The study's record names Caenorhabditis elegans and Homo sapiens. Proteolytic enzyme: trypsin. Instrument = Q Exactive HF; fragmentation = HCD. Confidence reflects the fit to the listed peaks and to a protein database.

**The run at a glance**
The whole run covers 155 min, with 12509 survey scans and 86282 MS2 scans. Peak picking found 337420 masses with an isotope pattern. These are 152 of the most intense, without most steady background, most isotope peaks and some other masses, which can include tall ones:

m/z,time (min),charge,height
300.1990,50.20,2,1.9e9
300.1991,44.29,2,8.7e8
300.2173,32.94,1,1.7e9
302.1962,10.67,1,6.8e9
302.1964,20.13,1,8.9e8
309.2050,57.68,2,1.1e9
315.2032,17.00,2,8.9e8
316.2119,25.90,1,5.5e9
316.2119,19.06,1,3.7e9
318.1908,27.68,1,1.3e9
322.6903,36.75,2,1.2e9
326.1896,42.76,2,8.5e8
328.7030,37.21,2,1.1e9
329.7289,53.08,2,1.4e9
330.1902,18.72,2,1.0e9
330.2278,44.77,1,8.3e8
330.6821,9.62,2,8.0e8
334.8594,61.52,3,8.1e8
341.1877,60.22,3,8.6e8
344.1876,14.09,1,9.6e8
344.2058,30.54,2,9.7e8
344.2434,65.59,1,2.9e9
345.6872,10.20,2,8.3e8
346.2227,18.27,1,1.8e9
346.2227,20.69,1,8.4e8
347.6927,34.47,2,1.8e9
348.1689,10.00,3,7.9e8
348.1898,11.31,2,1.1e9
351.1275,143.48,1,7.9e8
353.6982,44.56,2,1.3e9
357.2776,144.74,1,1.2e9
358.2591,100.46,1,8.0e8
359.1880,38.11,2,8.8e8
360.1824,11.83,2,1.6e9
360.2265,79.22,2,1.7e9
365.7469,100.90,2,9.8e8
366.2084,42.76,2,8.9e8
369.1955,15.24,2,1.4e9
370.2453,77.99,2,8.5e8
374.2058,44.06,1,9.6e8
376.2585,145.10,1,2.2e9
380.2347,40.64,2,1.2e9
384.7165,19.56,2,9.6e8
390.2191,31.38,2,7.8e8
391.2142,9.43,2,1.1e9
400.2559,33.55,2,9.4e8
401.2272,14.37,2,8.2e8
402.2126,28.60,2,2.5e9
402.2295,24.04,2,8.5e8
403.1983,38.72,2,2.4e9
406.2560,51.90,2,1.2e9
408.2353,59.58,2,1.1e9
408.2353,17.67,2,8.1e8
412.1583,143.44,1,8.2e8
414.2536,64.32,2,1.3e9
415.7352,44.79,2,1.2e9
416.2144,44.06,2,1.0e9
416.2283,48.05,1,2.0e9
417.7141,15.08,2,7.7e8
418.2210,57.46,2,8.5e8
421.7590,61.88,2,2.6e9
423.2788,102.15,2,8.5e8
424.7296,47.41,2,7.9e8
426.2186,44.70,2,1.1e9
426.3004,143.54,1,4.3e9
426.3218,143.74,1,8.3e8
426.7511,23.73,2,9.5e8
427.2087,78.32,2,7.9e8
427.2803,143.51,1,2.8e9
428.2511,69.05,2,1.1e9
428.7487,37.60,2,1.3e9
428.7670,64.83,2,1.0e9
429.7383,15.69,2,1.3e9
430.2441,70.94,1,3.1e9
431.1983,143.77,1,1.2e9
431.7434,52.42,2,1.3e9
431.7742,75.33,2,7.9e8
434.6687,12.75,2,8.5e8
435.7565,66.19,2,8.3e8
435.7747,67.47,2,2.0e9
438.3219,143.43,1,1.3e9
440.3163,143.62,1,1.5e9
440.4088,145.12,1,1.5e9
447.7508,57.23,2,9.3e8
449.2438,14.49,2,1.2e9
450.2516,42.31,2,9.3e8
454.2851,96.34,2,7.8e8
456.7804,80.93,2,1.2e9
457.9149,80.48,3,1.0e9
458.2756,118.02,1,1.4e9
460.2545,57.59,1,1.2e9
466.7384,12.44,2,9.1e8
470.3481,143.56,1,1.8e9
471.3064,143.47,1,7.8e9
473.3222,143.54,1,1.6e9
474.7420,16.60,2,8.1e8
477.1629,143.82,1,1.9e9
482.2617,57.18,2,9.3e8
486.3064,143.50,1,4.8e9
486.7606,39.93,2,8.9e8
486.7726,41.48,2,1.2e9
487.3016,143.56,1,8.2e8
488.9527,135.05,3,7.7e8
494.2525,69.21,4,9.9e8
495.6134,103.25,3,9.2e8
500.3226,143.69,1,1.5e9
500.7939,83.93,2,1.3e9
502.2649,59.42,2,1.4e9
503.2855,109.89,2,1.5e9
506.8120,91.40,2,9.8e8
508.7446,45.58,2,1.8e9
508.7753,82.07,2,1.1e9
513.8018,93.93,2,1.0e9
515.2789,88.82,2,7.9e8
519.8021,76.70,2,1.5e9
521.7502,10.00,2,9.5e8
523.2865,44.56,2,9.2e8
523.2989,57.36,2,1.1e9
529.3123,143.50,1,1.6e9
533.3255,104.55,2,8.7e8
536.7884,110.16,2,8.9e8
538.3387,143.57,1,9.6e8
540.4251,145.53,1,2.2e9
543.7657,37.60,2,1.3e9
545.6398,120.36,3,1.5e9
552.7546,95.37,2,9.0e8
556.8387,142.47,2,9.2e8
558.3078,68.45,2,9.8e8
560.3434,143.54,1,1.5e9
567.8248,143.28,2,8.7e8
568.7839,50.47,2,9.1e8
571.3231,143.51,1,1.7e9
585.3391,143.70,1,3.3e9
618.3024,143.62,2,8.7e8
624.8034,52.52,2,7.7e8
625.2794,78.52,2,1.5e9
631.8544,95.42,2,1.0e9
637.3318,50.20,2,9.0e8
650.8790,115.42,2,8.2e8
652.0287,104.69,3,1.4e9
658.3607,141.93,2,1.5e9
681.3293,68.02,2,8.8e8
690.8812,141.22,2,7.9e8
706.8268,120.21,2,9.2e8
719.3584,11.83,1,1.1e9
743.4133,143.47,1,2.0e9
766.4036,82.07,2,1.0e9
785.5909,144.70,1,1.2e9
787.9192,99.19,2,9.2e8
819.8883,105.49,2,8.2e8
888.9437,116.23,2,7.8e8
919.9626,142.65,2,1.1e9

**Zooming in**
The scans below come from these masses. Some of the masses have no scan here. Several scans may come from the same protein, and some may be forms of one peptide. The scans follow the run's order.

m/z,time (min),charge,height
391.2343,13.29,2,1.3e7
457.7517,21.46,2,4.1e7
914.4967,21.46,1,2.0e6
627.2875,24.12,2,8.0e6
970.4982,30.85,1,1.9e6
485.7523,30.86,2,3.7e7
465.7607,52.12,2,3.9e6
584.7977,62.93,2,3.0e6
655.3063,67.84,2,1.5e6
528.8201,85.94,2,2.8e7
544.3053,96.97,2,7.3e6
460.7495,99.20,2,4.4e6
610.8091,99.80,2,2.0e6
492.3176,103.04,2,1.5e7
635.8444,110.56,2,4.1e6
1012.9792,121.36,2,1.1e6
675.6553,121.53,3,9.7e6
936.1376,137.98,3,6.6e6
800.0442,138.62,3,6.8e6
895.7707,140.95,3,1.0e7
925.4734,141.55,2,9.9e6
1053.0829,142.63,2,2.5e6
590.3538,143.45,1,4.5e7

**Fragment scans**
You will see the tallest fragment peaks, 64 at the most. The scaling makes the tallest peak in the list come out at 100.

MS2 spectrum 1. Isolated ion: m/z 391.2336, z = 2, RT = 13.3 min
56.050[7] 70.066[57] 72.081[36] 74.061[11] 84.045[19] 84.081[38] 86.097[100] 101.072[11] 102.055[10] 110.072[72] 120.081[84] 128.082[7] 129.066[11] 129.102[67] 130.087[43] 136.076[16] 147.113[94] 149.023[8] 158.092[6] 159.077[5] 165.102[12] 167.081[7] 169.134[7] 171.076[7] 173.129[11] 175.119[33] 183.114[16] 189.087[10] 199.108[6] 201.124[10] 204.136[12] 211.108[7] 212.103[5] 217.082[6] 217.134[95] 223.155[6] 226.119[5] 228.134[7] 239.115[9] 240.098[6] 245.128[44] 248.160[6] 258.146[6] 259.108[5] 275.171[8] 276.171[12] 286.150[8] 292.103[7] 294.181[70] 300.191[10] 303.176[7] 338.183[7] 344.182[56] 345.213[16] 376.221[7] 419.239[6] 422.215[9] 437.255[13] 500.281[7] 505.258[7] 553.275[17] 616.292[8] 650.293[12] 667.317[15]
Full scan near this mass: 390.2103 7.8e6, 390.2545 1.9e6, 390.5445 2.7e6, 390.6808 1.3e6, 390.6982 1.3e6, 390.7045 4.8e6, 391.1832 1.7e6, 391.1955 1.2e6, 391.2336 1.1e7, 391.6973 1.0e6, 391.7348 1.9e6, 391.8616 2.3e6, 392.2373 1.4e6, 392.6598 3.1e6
Peak labels:
- 147.11: y1
- 248.16: y2
- 345.21: y3
- 239.12: b2
- 338.18: b3
- 437.26: b4
- 129.10: y1-H2O
- 130.09: y1-NH3
- 419.24: b4-H2O
- 300.19: TVV internal
- 70.07: immonium P
- 72.08: immonium V
- 74.06: immonium T
- 84.08: immonium K-NH3
- 110.07: immonium H
Best match: HTVVPTK [good]

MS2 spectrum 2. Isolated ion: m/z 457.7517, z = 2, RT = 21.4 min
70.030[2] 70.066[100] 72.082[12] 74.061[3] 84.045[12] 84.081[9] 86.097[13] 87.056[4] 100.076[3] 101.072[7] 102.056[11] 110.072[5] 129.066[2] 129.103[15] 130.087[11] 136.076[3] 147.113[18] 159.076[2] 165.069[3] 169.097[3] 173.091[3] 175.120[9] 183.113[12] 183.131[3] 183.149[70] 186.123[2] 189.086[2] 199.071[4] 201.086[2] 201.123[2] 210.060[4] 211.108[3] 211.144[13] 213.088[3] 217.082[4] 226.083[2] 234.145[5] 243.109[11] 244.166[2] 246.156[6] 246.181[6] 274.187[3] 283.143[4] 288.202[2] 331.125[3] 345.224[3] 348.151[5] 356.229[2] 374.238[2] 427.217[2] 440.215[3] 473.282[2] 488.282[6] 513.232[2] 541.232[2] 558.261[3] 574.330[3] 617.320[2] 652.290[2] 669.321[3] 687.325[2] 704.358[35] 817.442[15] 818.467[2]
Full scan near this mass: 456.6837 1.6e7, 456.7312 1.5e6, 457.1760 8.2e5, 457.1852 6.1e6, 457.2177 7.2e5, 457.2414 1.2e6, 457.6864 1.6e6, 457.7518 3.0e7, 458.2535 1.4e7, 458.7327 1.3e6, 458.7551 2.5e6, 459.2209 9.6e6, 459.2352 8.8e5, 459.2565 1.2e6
Peak labels:
- 147.11: y1
- 246.18: y2
- 374.24: y3
- 488.28: y4
- 617.32: y5
- 704.36: y6
- 817.44: y7
- 211.14: b2
- 427.22: b4
- 669.32: b6
- 129.10: y1-H2O
- 130.09: y1-NH3
- 356.23: y3-H2O
- 687.33: y6-NH3
- 652.29: b6-NH3
- 183.15: a2
- 183.11: LS-H2O internal
- 189.09: SE-CO internal
- 199.07: SE-H2O internal
- 201.12: LS internal
- 217.08: SE internal
- 243.11: NQ internal
- 331.13: SEN internal
- 70.07: immonium P
- 72.08: immonium V
- 84.05: immonium E-H2O
- 84.08: immonium K-NH3
- 86.10: immonium L/I
- 87.06: immonium N
- 101.07: immonium Q
- 102.06: immonium E
Best match: PLSENQVK [firm]

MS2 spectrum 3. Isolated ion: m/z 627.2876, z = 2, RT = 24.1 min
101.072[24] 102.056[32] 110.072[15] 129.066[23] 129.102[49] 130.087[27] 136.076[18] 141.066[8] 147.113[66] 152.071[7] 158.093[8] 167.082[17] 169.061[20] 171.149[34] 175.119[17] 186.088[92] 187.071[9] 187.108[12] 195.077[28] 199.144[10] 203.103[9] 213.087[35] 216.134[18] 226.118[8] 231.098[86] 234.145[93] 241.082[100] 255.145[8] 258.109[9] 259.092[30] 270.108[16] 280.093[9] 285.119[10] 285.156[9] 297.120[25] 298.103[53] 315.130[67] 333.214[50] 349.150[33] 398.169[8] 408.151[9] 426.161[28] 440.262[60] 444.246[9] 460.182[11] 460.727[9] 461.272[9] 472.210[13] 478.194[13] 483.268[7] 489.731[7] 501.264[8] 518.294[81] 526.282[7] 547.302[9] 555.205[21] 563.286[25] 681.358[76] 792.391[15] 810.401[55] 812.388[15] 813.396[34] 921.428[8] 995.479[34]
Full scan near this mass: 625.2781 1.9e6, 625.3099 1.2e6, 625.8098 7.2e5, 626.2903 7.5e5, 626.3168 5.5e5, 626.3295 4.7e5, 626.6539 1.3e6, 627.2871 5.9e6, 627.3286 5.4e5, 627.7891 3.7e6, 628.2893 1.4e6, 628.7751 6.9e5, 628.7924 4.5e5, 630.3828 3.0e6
Peak labels:
- 147.11: y1
- 234.15: y2
- 333.21: y3
- 461.27: y4
- 518.29: y5
- 681.36: y6
- 810.40: y7
- 995.48: y9
- 259.09: b2
- 129.10: y1-H2O
- 130.09: y1-NH3
- 216.13: y2-H2O
- 444.25: y4-NH3
- 501.26: y5-NH3
- 792.39: y7-H2O
- 921.43: y8-NH3
- 460.73: y8-H2O++
- 489.73: y9-NH3++
- 241.08: b2-H2O
- 298.10: b3-H2O
- 426.16: b4-H2O
- 555.21: b5-H2O
- 102.06: a1
- 231.10: a2
- 158.09: GQ-CO internal
- 169.06: EG-H2O internal
- 186.09: GQ internal
- 187.07: EG internal
- 187.11: VS internal
- 258.11: QE internal
- 285.16: GQV internal
- 297.12: EGQ-H2O internal
- 315.13: EGQ internal
- 349.15: YGQ internal
- 478.19: GQEY internal
- 101.07: immonium Q
- 136.08: immonium Y
Best match: EEGQEYGQVSK [firm]

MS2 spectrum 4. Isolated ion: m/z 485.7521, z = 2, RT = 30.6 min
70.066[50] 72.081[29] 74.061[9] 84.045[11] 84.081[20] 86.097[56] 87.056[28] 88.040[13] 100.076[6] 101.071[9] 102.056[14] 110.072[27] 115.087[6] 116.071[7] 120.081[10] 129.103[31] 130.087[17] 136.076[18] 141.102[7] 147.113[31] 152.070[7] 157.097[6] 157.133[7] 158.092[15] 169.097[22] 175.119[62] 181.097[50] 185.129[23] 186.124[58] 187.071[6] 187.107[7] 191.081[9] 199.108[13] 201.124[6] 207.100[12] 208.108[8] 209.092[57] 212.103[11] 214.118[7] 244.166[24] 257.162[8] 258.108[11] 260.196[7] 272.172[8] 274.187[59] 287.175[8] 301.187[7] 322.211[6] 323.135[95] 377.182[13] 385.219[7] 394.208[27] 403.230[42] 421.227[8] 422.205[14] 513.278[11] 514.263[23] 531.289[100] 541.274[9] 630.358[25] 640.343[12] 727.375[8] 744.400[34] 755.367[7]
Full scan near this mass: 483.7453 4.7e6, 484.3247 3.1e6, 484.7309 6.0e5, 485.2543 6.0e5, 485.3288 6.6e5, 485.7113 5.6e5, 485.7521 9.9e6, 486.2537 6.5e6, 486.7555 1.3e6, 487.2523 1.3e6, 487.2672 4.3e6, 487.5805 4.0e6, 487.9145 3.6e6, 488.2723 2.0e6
Peak labels:
- 175.12: y1
- 274.19: y2
- 403.23: y3
- 531.29: y4
- 630.36: y5
- 744.40: y6
- 421.23: y7++
- 158.09: y1-NH3
- 257.16: y2-NH3
- 385.22: y3-H2O
- 513.28: y4-H2O
- 514.26: y4-NH3
- 727.38: y6-NH3
- 209.09: b2-H2O
- 323.14: b3-H2O
- 422.21: b4-H2O
- 102.06: a1
- 199.11: a2
- 186.12: NV-CO internal
- 212.10: PN internal
- 214.12: NV internal
- 258.11: QE internal
- 70.07: immonium P
- 72.08: immonium V
- 84.05: immonium E-H2O
- 87.06: immonium N
- 101.07: immonium Q
Best match: EPNVQEVR [firm]

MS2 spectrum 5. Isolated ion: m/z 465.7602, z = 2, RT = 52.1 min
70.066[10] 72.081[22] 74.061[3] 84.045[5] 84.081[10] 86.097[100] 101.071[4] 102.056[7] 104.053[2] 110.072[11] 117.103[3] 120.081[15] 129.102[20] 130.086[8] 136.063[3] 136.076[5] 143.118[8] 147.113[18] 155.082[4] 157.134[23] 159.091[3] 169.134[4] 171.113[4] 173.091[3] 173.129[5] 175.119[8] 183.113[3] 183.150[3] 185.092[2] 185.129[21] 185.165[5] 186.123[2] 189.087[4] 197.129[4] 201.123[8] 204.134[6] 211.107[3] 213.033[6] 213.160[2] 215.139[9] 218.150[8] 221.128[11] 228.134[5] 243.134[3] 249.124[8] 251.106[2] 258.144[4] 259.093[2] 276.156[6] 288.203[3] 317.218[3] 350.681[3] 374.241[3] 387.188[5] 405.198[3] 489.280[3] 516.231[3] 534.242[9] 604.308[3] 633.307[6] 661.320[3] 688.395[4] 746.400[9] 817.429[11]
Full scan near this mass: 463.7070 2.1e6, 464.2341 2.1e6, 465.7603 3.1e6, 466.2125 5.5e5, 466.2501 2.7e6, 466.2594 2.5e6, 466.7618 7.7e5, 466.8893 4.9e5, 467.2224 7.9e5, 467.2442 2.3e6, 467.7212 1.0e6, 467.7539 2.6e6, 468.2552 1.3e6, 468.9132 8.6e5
Peak labels:
- 147.11: y1
- 276.16: y2
- 405.20: y3
- 534.24: y4
- 633.31: y5
- 746.40: y6
- 817.43: y7
- 185.13: b2
- 129.10: y1-H2O
- 130.09: y1-NH3
- 258.14: y2-H2O
- 387.19: y3-H2O
- 516.23: y4-H2O
- 157.13: a2
- 185.17: LV-CO internal
- 213.16: LV internal
- 259.09: EE internal
- 72.08: immonium V
- 84.05: immonium E-H2O
- 84.08: immonium K-NH3
- 86.10: immonium L/I
- 102.06: immonium E
Best match: IALVEEEK [firm]

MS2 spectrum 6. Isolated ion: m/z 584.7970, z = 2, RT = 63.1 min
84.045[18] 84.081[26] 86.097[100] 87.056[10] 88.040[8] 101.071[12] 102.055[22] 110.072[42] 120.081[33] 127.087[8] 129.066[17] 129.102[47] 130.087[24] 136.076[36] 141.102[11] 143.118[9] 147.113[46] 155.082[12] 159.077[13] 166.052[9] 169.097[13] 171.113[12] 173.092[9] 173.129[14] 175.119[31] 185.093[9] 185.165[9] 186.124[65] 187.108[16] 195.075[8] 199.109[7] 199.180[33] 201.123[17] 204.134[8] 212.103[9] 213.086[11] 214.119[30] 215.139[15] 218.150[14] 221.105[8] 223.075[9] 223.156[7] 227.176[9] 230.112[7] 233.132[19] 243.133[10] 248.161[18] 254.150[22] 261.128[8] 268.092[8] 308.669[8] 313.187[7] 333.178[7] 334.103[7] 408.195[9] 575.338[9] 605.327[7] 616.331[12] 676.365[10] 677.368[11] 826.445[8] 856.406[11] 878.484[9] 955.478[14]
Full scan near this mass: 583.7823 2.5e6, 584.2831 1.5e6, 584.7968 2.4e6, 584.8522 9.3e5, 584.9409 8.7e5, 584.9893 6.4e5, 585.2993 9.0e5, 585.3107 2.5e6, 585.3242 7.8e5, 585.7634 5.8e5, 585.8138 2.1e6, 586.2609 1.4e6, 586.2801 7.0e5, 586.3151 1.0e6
Peak labels:
- 147.11: y1
- 218.15: y2
- 333.18: y3
- 856.41: y8
- 955.48: y9
- 214.12: b2
- 313.19: b3
- 129.10: y1-H2O
- 130.09: y1-NH3
- 201.12: y2-NH3
- 87.06: a1
- 186.12: a2
- 84.08: immonium K-NH3
- 88.04: immonium D
- 120.08: immonium F
Best match: NVVTSSFTDAK [firm]

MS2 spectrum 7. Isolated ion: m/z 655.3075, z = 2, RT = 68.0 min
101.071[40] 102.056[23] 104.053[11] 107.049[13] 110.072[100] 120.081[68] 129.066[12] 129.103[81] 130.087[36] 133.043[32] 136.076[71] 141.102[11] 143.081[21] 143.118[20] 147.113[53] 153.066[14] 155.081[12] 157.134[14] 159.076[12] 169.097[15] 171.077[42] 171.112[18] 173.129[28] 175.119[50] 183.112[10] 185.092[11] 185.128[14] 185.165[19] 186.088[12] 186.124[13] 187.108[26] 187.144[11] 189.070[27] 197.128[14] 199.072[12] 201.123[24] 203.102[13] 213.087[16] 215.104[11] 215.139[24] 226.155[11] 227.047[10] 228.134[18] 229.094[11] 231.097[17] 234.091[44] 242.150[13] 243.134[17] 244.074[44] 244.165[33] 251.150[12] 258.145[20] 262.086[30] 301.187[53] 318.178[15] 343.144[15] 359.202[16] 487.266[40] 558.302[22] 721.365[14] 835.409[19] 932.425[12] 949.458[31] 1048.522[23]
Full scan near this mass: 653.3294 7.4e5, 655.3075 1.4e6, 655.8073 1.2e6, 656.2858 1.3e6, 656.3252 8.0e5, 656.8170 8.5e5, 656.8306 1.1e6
Peak labels:
- 147.11: y1
- 244.17: y2
- 301.19: y3
- 487.27: y4
- 558.30: y5
- 721.37: y6
- 835.41: y7
- 949.46: y8
- 1048.52: y9
- 262.09: b2
- 129.10: y1-H2O
- 130.09: y1-NH3
- 226.16: y2-H2O
- 932.43: y8-NH3
- 244.07: b2-H2O
- 343.14: b3-H2O
- 133.04: a1
- 234.09: a2
- 136.08: immonium Y
Best match: C(cam)TVNNYAWGPK [firm]

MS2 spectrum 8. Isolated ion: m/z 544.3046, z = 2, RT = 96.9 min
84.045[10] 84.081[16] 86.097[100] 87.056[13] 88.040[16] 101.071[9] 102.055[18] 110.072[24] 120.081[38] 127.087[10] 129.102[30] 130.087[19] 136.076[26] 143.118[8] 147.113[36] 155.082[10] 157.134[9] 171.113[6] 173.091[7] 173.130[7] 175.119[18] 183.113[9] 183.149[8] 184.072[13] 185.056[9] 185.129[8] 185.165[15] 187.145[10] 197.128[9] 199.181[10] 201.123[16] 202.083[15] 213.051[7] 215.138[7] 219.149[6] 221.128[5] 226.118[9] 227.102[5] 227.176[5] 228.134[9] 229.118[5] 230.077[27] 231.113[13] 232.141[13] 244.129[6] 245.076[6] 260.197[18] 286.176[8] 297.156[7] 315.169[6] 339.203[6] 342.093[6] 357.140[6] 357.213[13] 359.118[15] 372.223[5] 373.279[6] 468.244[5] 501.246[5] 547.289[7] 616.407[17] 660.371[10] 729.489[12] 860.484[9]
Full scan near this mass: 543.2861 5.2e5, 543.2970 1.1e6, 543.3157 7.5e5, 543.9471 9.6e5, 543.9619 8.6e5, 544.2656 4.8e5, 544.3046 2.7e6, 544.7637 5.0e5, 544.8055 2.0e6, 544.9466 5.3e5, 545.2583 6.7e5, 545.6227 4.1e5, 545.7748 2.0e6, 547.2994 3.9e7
Peak labels:
- 147.11: y1
- 260.20: y2
- 373.28: y3
- 616.41: y6
- 729.49: y7
- 230.08: b2
- 359.12: b3
- 129.10: y1-H2O
- 130.09: y1-NH3
- 213.05: b2-NH3
- 342.09: b3-NH3
- 87.06: a1
- 202.08: a2
- 226.12: ATA-H2O internal
- 244.13: ATA internal
- 286.18: LAT internal
- 357.21: LATA internal
- 84.05: immonium E-H2O
- 84.08: immonium K-NH3
- 86.10: immonium L/I
- 88.04: immonium D
- 102.06: immonium E
Best match: NDELATAILK [firm]

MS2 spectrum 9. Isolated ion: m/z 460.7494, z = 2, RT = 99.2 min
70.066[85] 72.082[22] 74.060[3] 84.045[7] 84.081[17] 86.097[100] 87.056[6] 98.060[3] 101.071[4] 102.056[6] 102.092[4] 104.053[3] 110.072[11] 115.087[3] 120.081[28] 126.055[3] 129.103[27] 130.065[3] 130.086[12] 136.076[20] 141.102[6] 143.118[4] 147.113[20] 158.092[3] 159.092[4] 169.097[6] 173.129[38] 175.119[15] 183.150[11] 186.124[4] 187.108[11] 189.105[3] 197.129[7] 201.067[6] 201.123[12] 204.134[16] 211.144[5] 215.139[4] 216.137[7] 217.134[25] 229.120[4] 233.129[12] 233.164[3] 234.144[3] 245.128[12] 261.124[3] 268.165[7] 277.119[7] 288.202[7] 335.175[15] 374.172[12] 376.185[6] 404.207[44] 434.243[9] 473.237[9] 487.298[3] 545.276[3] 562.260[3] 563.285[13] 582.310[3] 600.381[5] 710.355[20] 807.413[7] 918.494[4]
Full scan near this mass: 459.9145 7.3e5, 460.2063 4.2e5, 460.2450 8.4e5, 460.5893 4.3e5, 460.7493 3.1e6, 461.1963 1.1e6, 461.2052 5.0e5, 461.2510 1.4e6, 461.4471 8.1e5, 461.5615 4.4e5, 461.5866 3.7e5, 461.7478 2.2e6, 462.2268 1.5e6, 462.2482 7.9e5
Peak labels:
- 147.11: y1
- 204.13: y2
- 335.18: y3
- 434.24: y4
- 563.29: y5
- 710.36: y6
- 807.41: y7
- 404.21: y7++
- 211.14: b2
- 129.10: y1-H2O
- 130.09: y1-NH3
- 186.12: y2-H2O
- 187.11: y2-NH3
- 545.28: y5-H2O
- 183.15: a2
- 201.12: EV-CO internal
- 217.13: PF-CO internal
- 229.12: EV internal
- 245.13: PF internal
- 277.12: FE internal
- 374.17: PFE internal
- 376.19: FEV internal
- 473.24: PFEV internal
- 70.07: immonium P
- 72.08: immonium V
- 84.05: immonium E-H2O
- 84.08: immonium K-NH3
- 86.10: immonium L/I
- 102.06: immonium E
- 104.05: immonium M
- 120.08: immonium F
Best match: LPFEVMGK [firm]

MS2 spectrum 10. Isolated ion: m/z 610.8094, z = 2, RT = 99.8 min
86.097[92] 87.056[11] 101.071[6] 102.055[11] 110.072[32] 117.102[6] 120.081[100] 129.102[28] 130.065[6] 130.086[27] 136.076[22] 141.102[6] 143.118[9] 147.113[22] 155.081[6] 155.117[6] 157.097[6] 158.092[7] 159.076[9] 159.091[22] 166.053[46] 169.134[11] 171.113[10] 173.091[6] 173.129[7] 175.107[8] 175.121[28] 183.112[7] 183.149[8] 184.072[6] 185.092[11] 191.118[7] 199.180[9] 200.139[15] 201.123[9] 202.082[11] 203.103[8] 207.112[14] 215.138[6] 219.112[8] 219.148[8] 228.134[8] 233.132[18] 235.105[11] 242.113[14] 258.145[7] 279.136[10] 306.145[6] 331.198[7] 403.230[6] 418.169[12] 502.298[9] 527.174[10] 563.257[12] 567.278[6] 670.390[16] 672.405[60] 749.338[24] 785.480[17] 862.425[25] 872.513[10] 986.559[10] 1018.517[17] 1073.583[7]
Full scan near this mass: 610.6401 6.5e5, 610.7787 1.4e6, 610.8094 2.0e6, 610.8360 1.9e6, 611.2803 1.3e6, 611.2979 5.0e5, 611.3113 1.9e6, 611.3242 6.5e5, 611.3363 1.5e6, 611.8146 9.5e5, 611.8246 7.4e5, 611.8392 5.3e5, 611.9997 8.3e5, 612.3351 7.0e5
Peak labels:
- 175.12: y1
- 403.23: y3
- 563.26: y4
- 749.34: y5
- 862.43: y6
- 1018.52: y8
- 203.10: b2
- 158.09: y1-NH3
- 185.09: b2-H2O
- 242.11: b3-H2O
- 175.11: a2
- 258.15: TGV internal
- 86.10: immonium L/I
- 159.09: immonium W
Best match: TTGVLWC(cam)Q(deam)VR [good]

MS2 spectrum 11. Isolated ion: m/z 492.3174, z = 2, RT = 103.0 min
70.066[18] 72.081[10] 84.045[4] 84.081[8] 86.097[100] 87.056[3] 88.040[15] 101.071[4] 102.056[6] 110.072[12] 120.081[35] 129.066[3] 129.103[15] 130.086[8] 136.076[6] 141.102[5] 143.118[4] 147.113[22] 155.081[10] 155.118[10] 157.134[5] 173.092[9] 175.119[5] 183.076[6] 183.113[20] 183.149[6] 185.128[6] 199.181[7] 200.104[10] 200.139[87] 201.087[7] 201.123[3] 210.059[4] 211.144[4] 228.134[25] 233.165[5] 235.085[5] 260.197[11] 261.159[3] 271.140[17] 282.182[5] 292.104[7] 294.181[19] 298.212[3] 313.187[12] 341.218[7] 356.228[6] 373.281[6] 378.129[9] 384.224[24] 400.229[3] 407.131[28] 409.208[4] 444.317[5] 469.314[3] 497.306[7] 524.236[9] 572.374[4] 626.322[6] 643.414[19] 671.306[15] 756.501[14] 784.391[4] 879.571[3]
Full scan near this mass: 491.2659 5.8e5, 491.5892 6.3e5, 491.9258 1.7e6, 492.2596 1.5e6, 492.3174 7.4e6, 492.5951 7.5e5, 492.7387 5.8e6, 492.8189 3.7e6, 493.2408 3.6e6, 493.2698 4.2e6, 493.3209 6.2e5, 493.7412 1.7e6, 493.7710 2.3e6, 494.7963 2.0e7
Peak labels:
- 147.11: y1
- 260.20: y2
- 373.28: y3
- 444.32: y4
- 572.37: y5
- 643.41: y6
- 756.50: y7
- 228.13: b2
- 341.22: b3
- 129.10: y1-H2O
- 130.09: y1-NH3
- 87.06: a1
- 200.14: a2
- 157.13: IA-CO internal
- 185.13: IA internal
- 200.10: AQ internal
- 271.14: AQA internal
- 298.21: LIA internal
- 313.19: IAQ internal
- 384.22: IAQA internal
- 84.05: immonium Q-NH3
- 84.08: immonium K-NH3
- 86.10: immonium L/I
- 101.07: immonium Q
Best match: NLIAQAIIK [firm]

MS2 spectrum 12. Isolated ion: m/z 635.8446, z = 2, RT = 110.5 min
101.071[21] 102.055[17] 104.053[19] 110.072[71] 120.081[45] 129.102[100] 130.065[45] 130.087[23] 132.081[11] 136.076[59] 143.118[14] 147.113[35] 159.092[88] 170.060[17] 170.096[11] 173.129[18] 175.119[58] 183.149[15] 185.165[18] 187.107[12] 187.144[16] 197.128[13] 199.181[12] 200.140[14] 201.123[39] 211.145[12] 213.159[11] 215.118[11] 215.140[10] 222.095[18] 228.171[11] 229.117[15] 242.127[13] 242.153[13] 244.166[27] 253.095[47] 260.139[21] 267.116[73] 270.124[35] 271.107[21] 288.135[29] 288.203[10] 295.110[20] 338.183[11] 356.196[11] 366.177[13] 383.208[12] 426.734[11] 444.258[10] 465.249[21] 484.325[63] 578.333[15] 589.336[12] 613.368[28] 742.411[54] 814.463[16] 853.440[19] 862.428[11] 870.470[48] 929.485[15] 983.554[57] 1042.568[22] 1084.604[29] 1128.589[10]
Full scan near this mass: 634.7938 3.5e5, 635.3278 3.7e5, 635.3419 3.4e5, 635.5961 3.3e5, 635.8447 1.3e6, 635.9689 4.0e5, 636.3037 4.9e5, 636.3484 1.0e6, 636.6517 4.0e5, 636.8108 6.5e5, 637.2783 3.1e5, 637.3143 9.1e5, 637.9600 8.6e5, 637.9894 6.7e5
Peak labels:
- 175.12: y1
- 288.20: y2
- 484.33: y4
- 613.37: y5
- 742.41: y6
- 870.47: y7
- 983.55: y8
- 1084.60: y9
- 288.14: b2
- 853.44: y7-NH3
- 426.73: y7-H2O++
- 270.12: b2-H2O
- 383.21: b3-H2O
- 260.14: a2
- 101.07: immonium Q
- 102.06: immonium E
- 159.09: immonium W
Best match: WTLQEEPVLR [firm]
Probable second peptide in the scan: HDIVIISPILERDEEK, charge 3, m/z 636.02; its peaks: y1 147.11, b2 253.10, b3 366.18, b4 465.25, b5 578.33, y9 1128.59

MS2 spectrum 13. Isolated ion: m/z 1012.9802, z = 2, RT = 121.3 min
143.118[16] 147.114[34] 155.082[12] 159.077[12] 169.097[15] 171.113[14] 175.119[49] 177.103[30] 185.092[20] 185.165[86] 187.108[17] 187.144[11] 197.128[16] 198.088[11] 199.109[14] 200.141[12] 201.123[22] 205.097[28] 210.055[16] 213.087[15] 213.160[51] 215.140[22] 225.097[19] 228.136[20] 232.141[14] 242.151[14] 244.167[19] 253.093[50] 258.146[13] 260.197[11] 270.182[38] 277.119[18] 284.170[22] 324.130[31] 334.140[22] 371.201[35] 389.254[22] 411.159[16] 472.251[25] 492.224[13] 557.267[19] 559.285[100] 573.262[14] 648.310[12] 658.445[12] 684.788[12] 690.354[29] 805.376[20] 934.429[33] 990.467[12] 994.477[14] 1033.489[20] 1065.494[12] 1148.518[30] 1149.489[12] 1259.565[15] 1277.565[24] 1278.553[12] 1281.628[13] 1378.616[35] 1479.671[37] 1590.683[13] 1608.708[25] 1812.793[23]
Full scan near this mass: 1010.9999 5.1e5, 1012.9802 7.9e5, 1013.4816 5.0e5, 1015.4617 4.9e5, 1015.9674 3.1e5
Peak labels:
- 147.11: y1
- 284.17: y2
- 371.20: y3
- 472.25: y4
- 690.35: y6
- 805.38: y7
- 934.43: y8
- 1033.49: y9
- 1148.52: y10
- 1277.57: y11
- 1378.62: y12
- 1479.67: y13
- 1608.71: y14
- 1812.79: y16
- 213.16: b2
- 270.18: b3
- 1259.57: y11-H2O
- 1590.68: y14-H2O
- 185.17: a2
- 143.12: IG-CO internal
- 171.11: IG internal
- 177.10: GF-CO internal
- 205.10: GF internal
- 225.10: SH internal
- 277.12: FE internal
- 334.14: GFE internal
Best match: VIGFETTEDVEDFATSHK [firm]

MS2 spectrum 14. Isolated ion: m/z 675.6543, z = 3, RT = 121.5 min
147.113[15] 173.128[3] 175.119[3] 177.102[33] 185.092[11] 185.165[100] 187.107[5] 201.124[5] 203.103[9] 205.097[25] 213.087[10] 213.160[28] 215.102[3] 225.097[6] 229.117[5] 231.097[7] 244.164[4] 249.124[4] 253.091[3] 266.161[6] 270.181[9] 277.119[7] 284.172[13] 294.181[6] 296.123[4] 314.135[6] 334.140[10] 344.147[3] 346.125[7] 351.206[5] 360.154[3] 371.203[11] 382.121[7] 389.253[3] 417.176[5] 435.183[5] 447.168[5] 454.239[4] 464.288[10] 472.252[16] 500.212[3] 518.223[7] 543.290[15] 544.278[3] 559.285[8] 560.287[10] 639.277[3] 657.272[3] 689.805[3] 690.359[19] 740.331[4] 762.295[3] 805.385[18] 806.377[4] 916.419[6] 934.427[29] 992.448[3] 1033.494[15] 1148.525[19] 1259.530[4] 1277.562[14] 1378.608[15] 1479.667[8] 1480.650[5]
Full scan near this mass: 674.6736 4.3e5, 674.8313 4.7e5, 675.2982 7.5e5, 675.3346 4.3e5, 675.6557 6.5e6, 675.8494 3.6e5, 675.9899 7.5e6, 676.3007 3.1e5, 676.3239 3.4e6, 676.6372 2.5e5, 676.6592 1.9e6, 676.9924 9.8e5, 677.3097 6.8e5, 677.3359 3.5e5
The same neutral mass as scan 13, in a different charge state and at about the same time. The peaks in common include that scan's y6, y7, y8, y9, y10, y11, y12 and y13.
Peak labels:
- 147.11: y1
- 284.17: y2
- 371.20: y3
- 472.25: y4
- 543.29: y5
- 690.36: y6
- 805.39: y7
- 934.43: y8
- 1033.49: y9
- 1148.53: y10
- 1277.56: y11
- 639.28: y11++
- 1378.61: y12
- 689.81: y12++
- 1479.67: y13
- 740.33: y13++
- 213.16: b2
- 270.18: b3
- 992.45: b9
- 266.16: y2-H2O
- 177.10: y3-H2O++
- 454.24: y4-H2O
- 916.42: y8-H2O
- 185.17: a2
- 185.09: TT-H2O internal
- 187.11: DV-CO internal
- 201.12: VE-CO internal
- 203.10: TT internal
- 205.10: GF internal
- 213.09: ET-H2O internal
- 215.10: DV internal
- 225.10: SH internal
- 229.12: VE internal
- 231.10: ET internal
- 249.12: FE-CO internal
- 277.12: FE internal
- 334.14: GFE internal
- 344.15: EDV internal
- 346.13: TED internal
Best match: VIGFETTEDVEDFATSHK [firm]

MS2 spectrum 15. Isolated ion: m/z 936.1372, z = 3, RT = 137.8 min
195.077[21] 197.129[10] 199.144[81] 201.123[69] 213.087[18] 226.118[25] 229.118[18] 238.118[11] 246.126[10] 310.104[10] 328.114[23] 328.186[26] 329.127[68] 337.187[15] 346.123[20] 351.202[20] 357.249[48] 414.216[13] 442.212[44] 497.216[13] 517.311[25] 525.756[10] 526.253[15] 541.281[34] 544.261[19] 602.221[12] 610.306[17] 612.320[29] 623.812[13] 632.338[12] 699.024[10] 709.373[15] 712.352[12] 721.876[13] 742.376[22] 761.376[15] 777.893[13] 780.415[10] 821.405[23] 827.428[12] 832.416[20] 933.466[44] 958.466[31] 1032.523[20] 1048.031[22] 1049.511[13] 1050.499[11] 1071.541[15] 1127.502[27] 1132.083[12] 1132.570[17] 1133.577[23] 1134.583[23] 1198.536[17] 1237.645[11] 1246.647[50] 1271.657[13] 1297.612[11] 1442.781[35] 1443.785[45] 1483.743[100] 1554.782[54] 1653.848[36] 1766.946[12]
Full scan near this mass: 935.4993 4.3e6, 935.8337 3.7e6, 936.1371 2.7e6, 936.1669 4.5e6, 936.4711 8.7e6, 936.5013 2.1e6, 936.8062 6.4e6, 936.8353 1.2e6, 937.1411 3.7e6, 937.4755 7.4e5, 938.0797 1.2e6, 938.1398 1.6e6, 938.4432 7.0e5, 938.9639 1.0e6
Peak labels:
- 357.25: y3
- 821.41: y7
- 958.47: y8
- 1071.54: y9
- 1271.66: y11
- 1483.74: y13
- 742.38: y13++
- 1554.78: y14
- 777.89: y14++
- 1653.85: y15
- 827.43: y15++
- 1766.95: y16
- 1048.03: y19++
- 1132.08: y21++
- 199.14: b2
- 328.19: b3
- 544.26: b5
- 712.35: b7
- 526.25: b5-H2O
- 328.11: ETD-H2O internal
- 329.13: PAC(cam) internal
- 337.19: PAPA internal
- 346.12: ETD internal
- 414.22: IHY internal
- 442.21: PAC(cam)I internal
- 497.22: PAPAC(cam) internal
- 541.28: PAC(cam)IV internal
- 610.31: PAPAC(cam)I internal
- 612.32: PAC(cam)IVA internal
Best match: VVETDPAPAC(cam)IVAPDTVIHYEGDPIK [firm]

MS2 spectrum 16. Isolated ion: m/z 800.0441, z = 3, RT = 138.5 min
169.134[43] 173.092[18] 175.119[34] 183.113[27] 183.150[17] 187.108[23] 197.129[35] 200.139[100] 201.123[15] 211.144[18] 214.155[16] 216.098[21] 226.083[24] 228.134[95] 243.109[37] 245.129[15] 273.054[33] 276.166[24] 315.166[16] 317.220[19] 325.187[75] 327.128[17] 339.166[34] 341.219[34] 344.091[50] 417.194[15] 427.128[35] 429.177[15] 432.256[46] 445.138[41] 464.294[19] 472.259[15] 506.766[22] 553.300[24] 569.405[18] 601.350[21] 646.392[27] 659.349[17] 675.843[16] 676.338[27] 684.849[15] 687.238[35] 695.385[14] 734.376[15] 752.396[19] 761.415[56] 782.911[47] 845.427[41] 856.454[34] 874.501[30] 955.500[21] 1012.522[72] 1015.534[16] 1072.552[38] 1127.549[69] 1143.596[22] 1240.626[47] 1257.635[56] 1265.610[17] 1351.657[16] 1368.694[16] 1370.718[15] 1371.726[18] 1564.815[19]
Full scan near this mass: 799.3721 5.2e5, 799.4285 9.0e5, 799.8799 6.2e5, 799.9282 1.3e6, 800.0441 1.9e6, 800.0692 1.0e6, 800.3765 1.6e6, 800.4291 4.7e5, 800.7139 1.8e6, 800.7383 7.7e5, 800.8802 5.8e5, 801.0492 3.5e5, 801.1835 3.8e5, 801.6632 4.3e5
Peak labels:
- 317.22: y3
- 464.29: y4
- 601.35: y5
- 955.50: y8
- 1012.52: y9
- 506.77: y9++
- 1127.55: y10
- 1240.63: y11
- 1368.69: y12
- 684.85: y12++
- 734.38: y13++
- 1564.82: y14
- 782.91: y14++
- 856.45: y15++
- 273.05: b2
- 344.09: b3
- 445.14: b4
- 687.24: b6
- 1351.66: y12-NH3
- 675.84: y12-H2O++
- 676.34: y12-NH3++
- 427.13: b4-H2O
- 325.19: PVQ internal
- 341.22: VQI internal
- 472.26: QFPV internal
- 553.30: PVQID internal
Best match: C(pyrocam)EATNQFPVQIDGPEQHFAVK [fair]

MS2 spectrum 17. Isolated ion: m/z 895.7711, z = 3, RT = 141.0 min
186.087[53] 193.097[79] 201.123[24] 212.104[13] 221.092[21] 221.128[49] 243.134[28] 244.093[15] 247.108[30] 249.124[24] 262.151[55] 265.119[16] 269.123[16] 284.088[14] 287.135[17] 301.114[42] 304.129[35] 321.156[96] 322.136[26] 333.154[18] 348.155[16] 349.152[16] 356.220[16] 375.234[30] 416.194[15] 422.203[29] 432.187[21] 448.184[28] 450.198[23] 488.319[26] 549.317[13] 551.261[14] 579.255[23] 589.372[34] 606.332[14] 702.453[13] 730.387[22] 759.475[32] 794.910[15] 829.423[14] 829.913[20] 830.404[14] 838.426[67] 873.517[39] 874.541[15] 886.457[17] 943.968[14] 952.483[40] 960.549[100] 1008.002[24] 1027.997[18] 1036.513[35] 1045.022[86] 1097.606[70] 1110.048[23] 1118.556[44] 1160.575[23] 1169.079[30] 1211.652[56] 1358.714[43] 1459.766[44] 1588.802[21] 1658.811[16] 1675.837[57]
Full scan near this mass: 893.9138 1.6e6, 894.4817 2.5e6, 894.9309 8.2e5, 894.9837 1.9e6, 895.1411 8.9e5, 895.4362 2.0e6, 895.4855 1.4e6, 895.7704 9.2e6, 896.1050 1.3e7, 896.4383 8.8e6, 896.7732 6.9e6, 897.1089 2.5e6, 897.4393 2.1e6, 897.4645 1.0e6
Peak labels:
- 262.15: y2
- 375.23: y3
- 488.32: y4
- 589.37: y5
- 702.45: y6
- 759.48: y7
- 873.52: y8
- 960.55: y9
- 1097.61: y10
- 1211.65: y11
- 606.33: y11++
- 1358.71: y12
- 1459.77: y13
- 730.39: y13++
- 1588.80: y14
- 794.91: y14++
- 1675.84: y15
- 838.43: y15++
- 952.48: y17++
- 1045.02: y19++
- 1118.56: y20++
- 1169.08: y21++
- 186.09: b3
- 349.15: b4
- 450.20: b5
- 1658.81: y15-NH3
- 829.42: y15-H2O++
- 829.91: y15-NH3++
- 886.46: y16-NH3++
- 943.97: y17-NH3++
- 1008.00: y18-NH3++
- 1036.51: y19-NH3++
- 1110.05: y20-NH3++
- 1160.58: y21-NH3++
- 432.19: b5-H2O
- 579.26: b6-H2O
- 321.16: a4
- 422.20: a5
- 193.10: GY-CO internal
- 201.12: IS internal
- 221.09: GY internal
- 221.13: TF-CO internal
- 244.09: QD internal
- 247.11: YT-H2O internal
- 249.12: TF internal
- 265.12: YT internal
- 301.11: GQD internal
- 333.15: FGQ internal
- 448.18: FGQD internal
Best match: GAGYTFGQDISETFNHSNGLTLISR [firm]

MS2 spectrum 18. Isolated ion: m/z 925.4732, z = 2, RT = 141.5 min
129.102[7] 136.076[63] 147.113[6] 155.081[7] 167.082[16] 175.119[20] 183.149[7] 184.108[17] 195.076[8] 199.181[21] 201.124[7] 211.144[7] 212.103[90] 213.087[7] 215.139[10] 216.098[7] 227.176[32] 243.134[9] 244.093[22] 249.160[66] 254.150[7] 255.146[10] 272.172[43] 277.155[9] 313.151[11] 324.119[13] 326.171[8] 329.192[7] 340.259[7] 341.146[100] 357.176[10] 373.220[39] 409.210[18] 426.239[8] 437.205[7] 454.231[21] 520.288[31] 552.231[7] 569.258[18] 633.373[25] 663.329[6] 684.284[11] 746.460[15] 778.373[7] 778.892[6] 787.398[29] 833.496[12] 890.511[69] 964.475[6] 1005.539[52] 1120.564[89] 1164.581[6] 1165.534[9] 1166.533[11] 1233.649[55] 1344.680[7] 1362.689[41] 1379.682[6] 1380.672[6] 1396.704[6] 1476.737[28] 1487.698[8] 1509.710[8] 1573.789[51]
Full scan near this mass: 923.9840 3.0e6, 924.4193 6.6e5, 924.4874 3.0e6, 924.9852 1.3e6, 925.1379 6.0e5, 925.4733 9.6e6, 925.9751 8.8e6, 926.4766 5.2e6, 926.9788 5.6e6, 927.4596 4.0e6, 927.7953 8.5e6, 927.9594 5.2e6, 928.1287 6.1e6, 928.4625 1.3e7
Peak labels:
- 175.12: y1
- 272.17: y2
- 373.22: y3
- 520.29: y4
- 633.37: y5
- 746.46: y6
- 833.50: y7
- 890.51: y8
- 1005.54: y9
- 1120.56: y10
- 1233.65: y11
- 1362.69: y12
- 1476.74: y13
- 1573.79: y14
- 787.40: y14++
- 277.16: b2
- 255.15: y2-NH3
- 1344.68: y12-H2O
- 778.89: y14-NH3++
- 249.16: a2
- 183.15: IP-CO internal
- 184.11: PN-CO internal
- 199.18: LL-CO internal
- 201.12: SL internal
- 211.14: IP internal
- 212.10: PN internal
- 215.14: EL-CO internal
- 216.10: NE-CO internal
- 227.18: LL internal
- 243.13: EL internal
- 244.09: NE internal
- 341.15: PNE internal
- 357.18: NEL internal
- 454.23: IPNE internal
- 569.26: PNELD internal
- 684.28: PNELDD internal
- 136.08: immonium Y
Best match: YIPNELDDGSLLFTPR [firm]

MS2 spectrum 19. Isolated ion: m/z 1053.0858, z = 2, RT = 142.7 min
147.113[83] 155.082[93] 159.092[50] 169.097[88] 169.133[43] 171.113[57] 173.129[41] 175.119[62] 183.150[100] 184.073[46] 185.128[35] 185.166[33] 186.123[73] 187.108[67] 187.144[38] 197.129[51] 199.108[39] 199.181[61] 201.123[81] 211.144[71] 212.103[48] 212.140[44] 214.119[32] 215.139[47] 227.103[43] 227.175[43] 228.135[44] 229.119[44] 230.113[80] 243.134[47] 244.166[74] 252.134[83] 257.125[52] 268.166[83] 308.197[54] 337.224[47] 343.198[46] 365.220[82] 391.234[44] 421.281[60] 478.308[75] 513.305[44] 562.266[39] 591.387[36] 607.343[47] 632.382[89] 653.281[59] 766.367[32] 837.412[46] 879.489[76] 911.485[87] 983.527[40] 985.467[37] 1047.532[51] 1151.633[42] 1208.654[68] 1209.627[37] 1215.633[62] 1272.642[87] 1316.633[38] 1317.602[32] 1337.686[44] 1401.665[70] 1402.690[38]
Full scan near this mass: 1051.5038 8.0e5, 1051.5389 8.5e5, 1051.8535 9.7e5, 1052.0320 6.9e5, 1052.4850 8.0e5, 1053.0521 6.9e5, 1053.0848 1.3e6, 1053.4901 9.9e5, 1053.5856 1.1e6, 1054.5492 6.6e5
Peak labels:
- 147.11: y1
- 653.28: y5
- 766.37: y6
- 837.41: y7
- 1047.53: y9
- 1215.63: y11
- 1272.64: y12
- 911.49: y17++
- 227.18: b2
- 478.31: b5
- 591.39: b6
- 1151.63: y11-CH4SO
- 1208.65: y12-CH4SO
- 879.49: y17-CH4SO++
- 199.18: a2
- 252.13: GPP internal
- 268.17: LGP internal
- 308.20: PPL internal
- 365.22: LGPP internal
- 421.28: PPLL internal
- 607.34: PPLLEG internal
Best match: LLGPPLLEGPAPIALTEM(ox)EK [firm]

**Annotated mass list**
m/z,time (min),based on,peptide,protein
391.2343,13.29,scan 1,HTVVPTK,Coiled-coil domain-containing protein 25 (Q9XW03)
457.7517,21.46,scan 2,PLSENQVK,let-92
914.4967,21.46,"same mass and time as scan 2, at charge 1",PLSENQVK,let-92
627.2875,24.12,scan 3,EEGQEYGQVSK,eif-1.a
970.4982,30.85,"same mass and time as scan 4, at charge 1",EPNVQEVR,let-92
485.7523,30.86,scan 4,EPNVQEVR,let-92
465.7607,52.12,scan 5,IALVEEEK,pals-29
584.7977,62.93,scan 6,NVVTSSFTDAK,pals-29
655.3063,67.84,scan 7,C(cam)TVNNYAWGPK,ZK632.4
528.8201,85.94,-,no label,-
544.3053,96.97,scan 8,NDELATAILK,cdc-48.2
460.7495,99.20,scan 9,LPFEVMGK,ire-1
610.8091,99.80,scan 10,TTGVLWC(cam)Q(deam)VR,zig-11
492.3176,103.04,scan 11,NLIAQAIIK,try-14
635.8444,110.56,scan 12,WTLQEEPVLR,ire-1
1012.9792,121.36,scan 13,VIGFETTEDVEDFATSHK,try-14
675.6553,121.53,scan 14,VIGFETTEDVEDFATSHK,try-14
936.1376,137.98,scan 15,VVETDPAPAC(cam)IVAPDTVIHYEGDPIK,cdc-48.2
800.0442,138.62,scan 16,C(pyrocam)EATNQFPVQIDGPEQHFAVK (uncertain),"zig-11, if the peptide is right"
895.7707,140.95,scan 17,GAGYTFGQDISETFNHSNGLTLISR,let-92
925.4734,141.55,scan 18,YIPNELDDGSLLFTPR,ZK632.4
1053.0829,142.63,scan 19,LLGPPLLEGPAPIALTEM(ox)EK,ire-1
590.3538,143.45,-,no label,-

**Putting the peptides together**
- Scans 2, 4 and 17: 3 peptides of Serine/threonine-protein phosphatase 2A catalytic subunit (let-92, G5EGK8). These scans cover residues 31-38, 51-58 and 224-248 of its 318 residues.
- Scans 5 and 6: 2 peptides of Protein containing ALS2cr12 (ALS2CR12) signature (pals-29, O45859). These scans cover residues 173-180 and 324-334 of its 418 residues.
- Scans 7 and 18: 2 peptides of Probable mannose-6-phosphate isomerase (ZK632.4, P34650). These scans cover residues 7-17 and 305-320 of its 416 residues.
- Scans 8 and 15: 2 peptides of Transitional endoplasmic reticulum ATPase homolog 2 (cdc-48.2, P54812). These scans cover residues 15-24 and 170-195 of its 810 residues.
- Scans 9, 12 and 19: 3 peptides of Serine/threonine-protein kinase/endoribonuclease ire-1 (ire-1, Q09499). These scans cover residues 66-75, 252-259 and 326-345 of its 967 residues.
- Scans 11, 13 and 14: 2 peptides of Peptidase S1 domain-containing protein (try-14, Q9GPA1). These scans cover residues 70-78 and 151-168 of its 279 residues.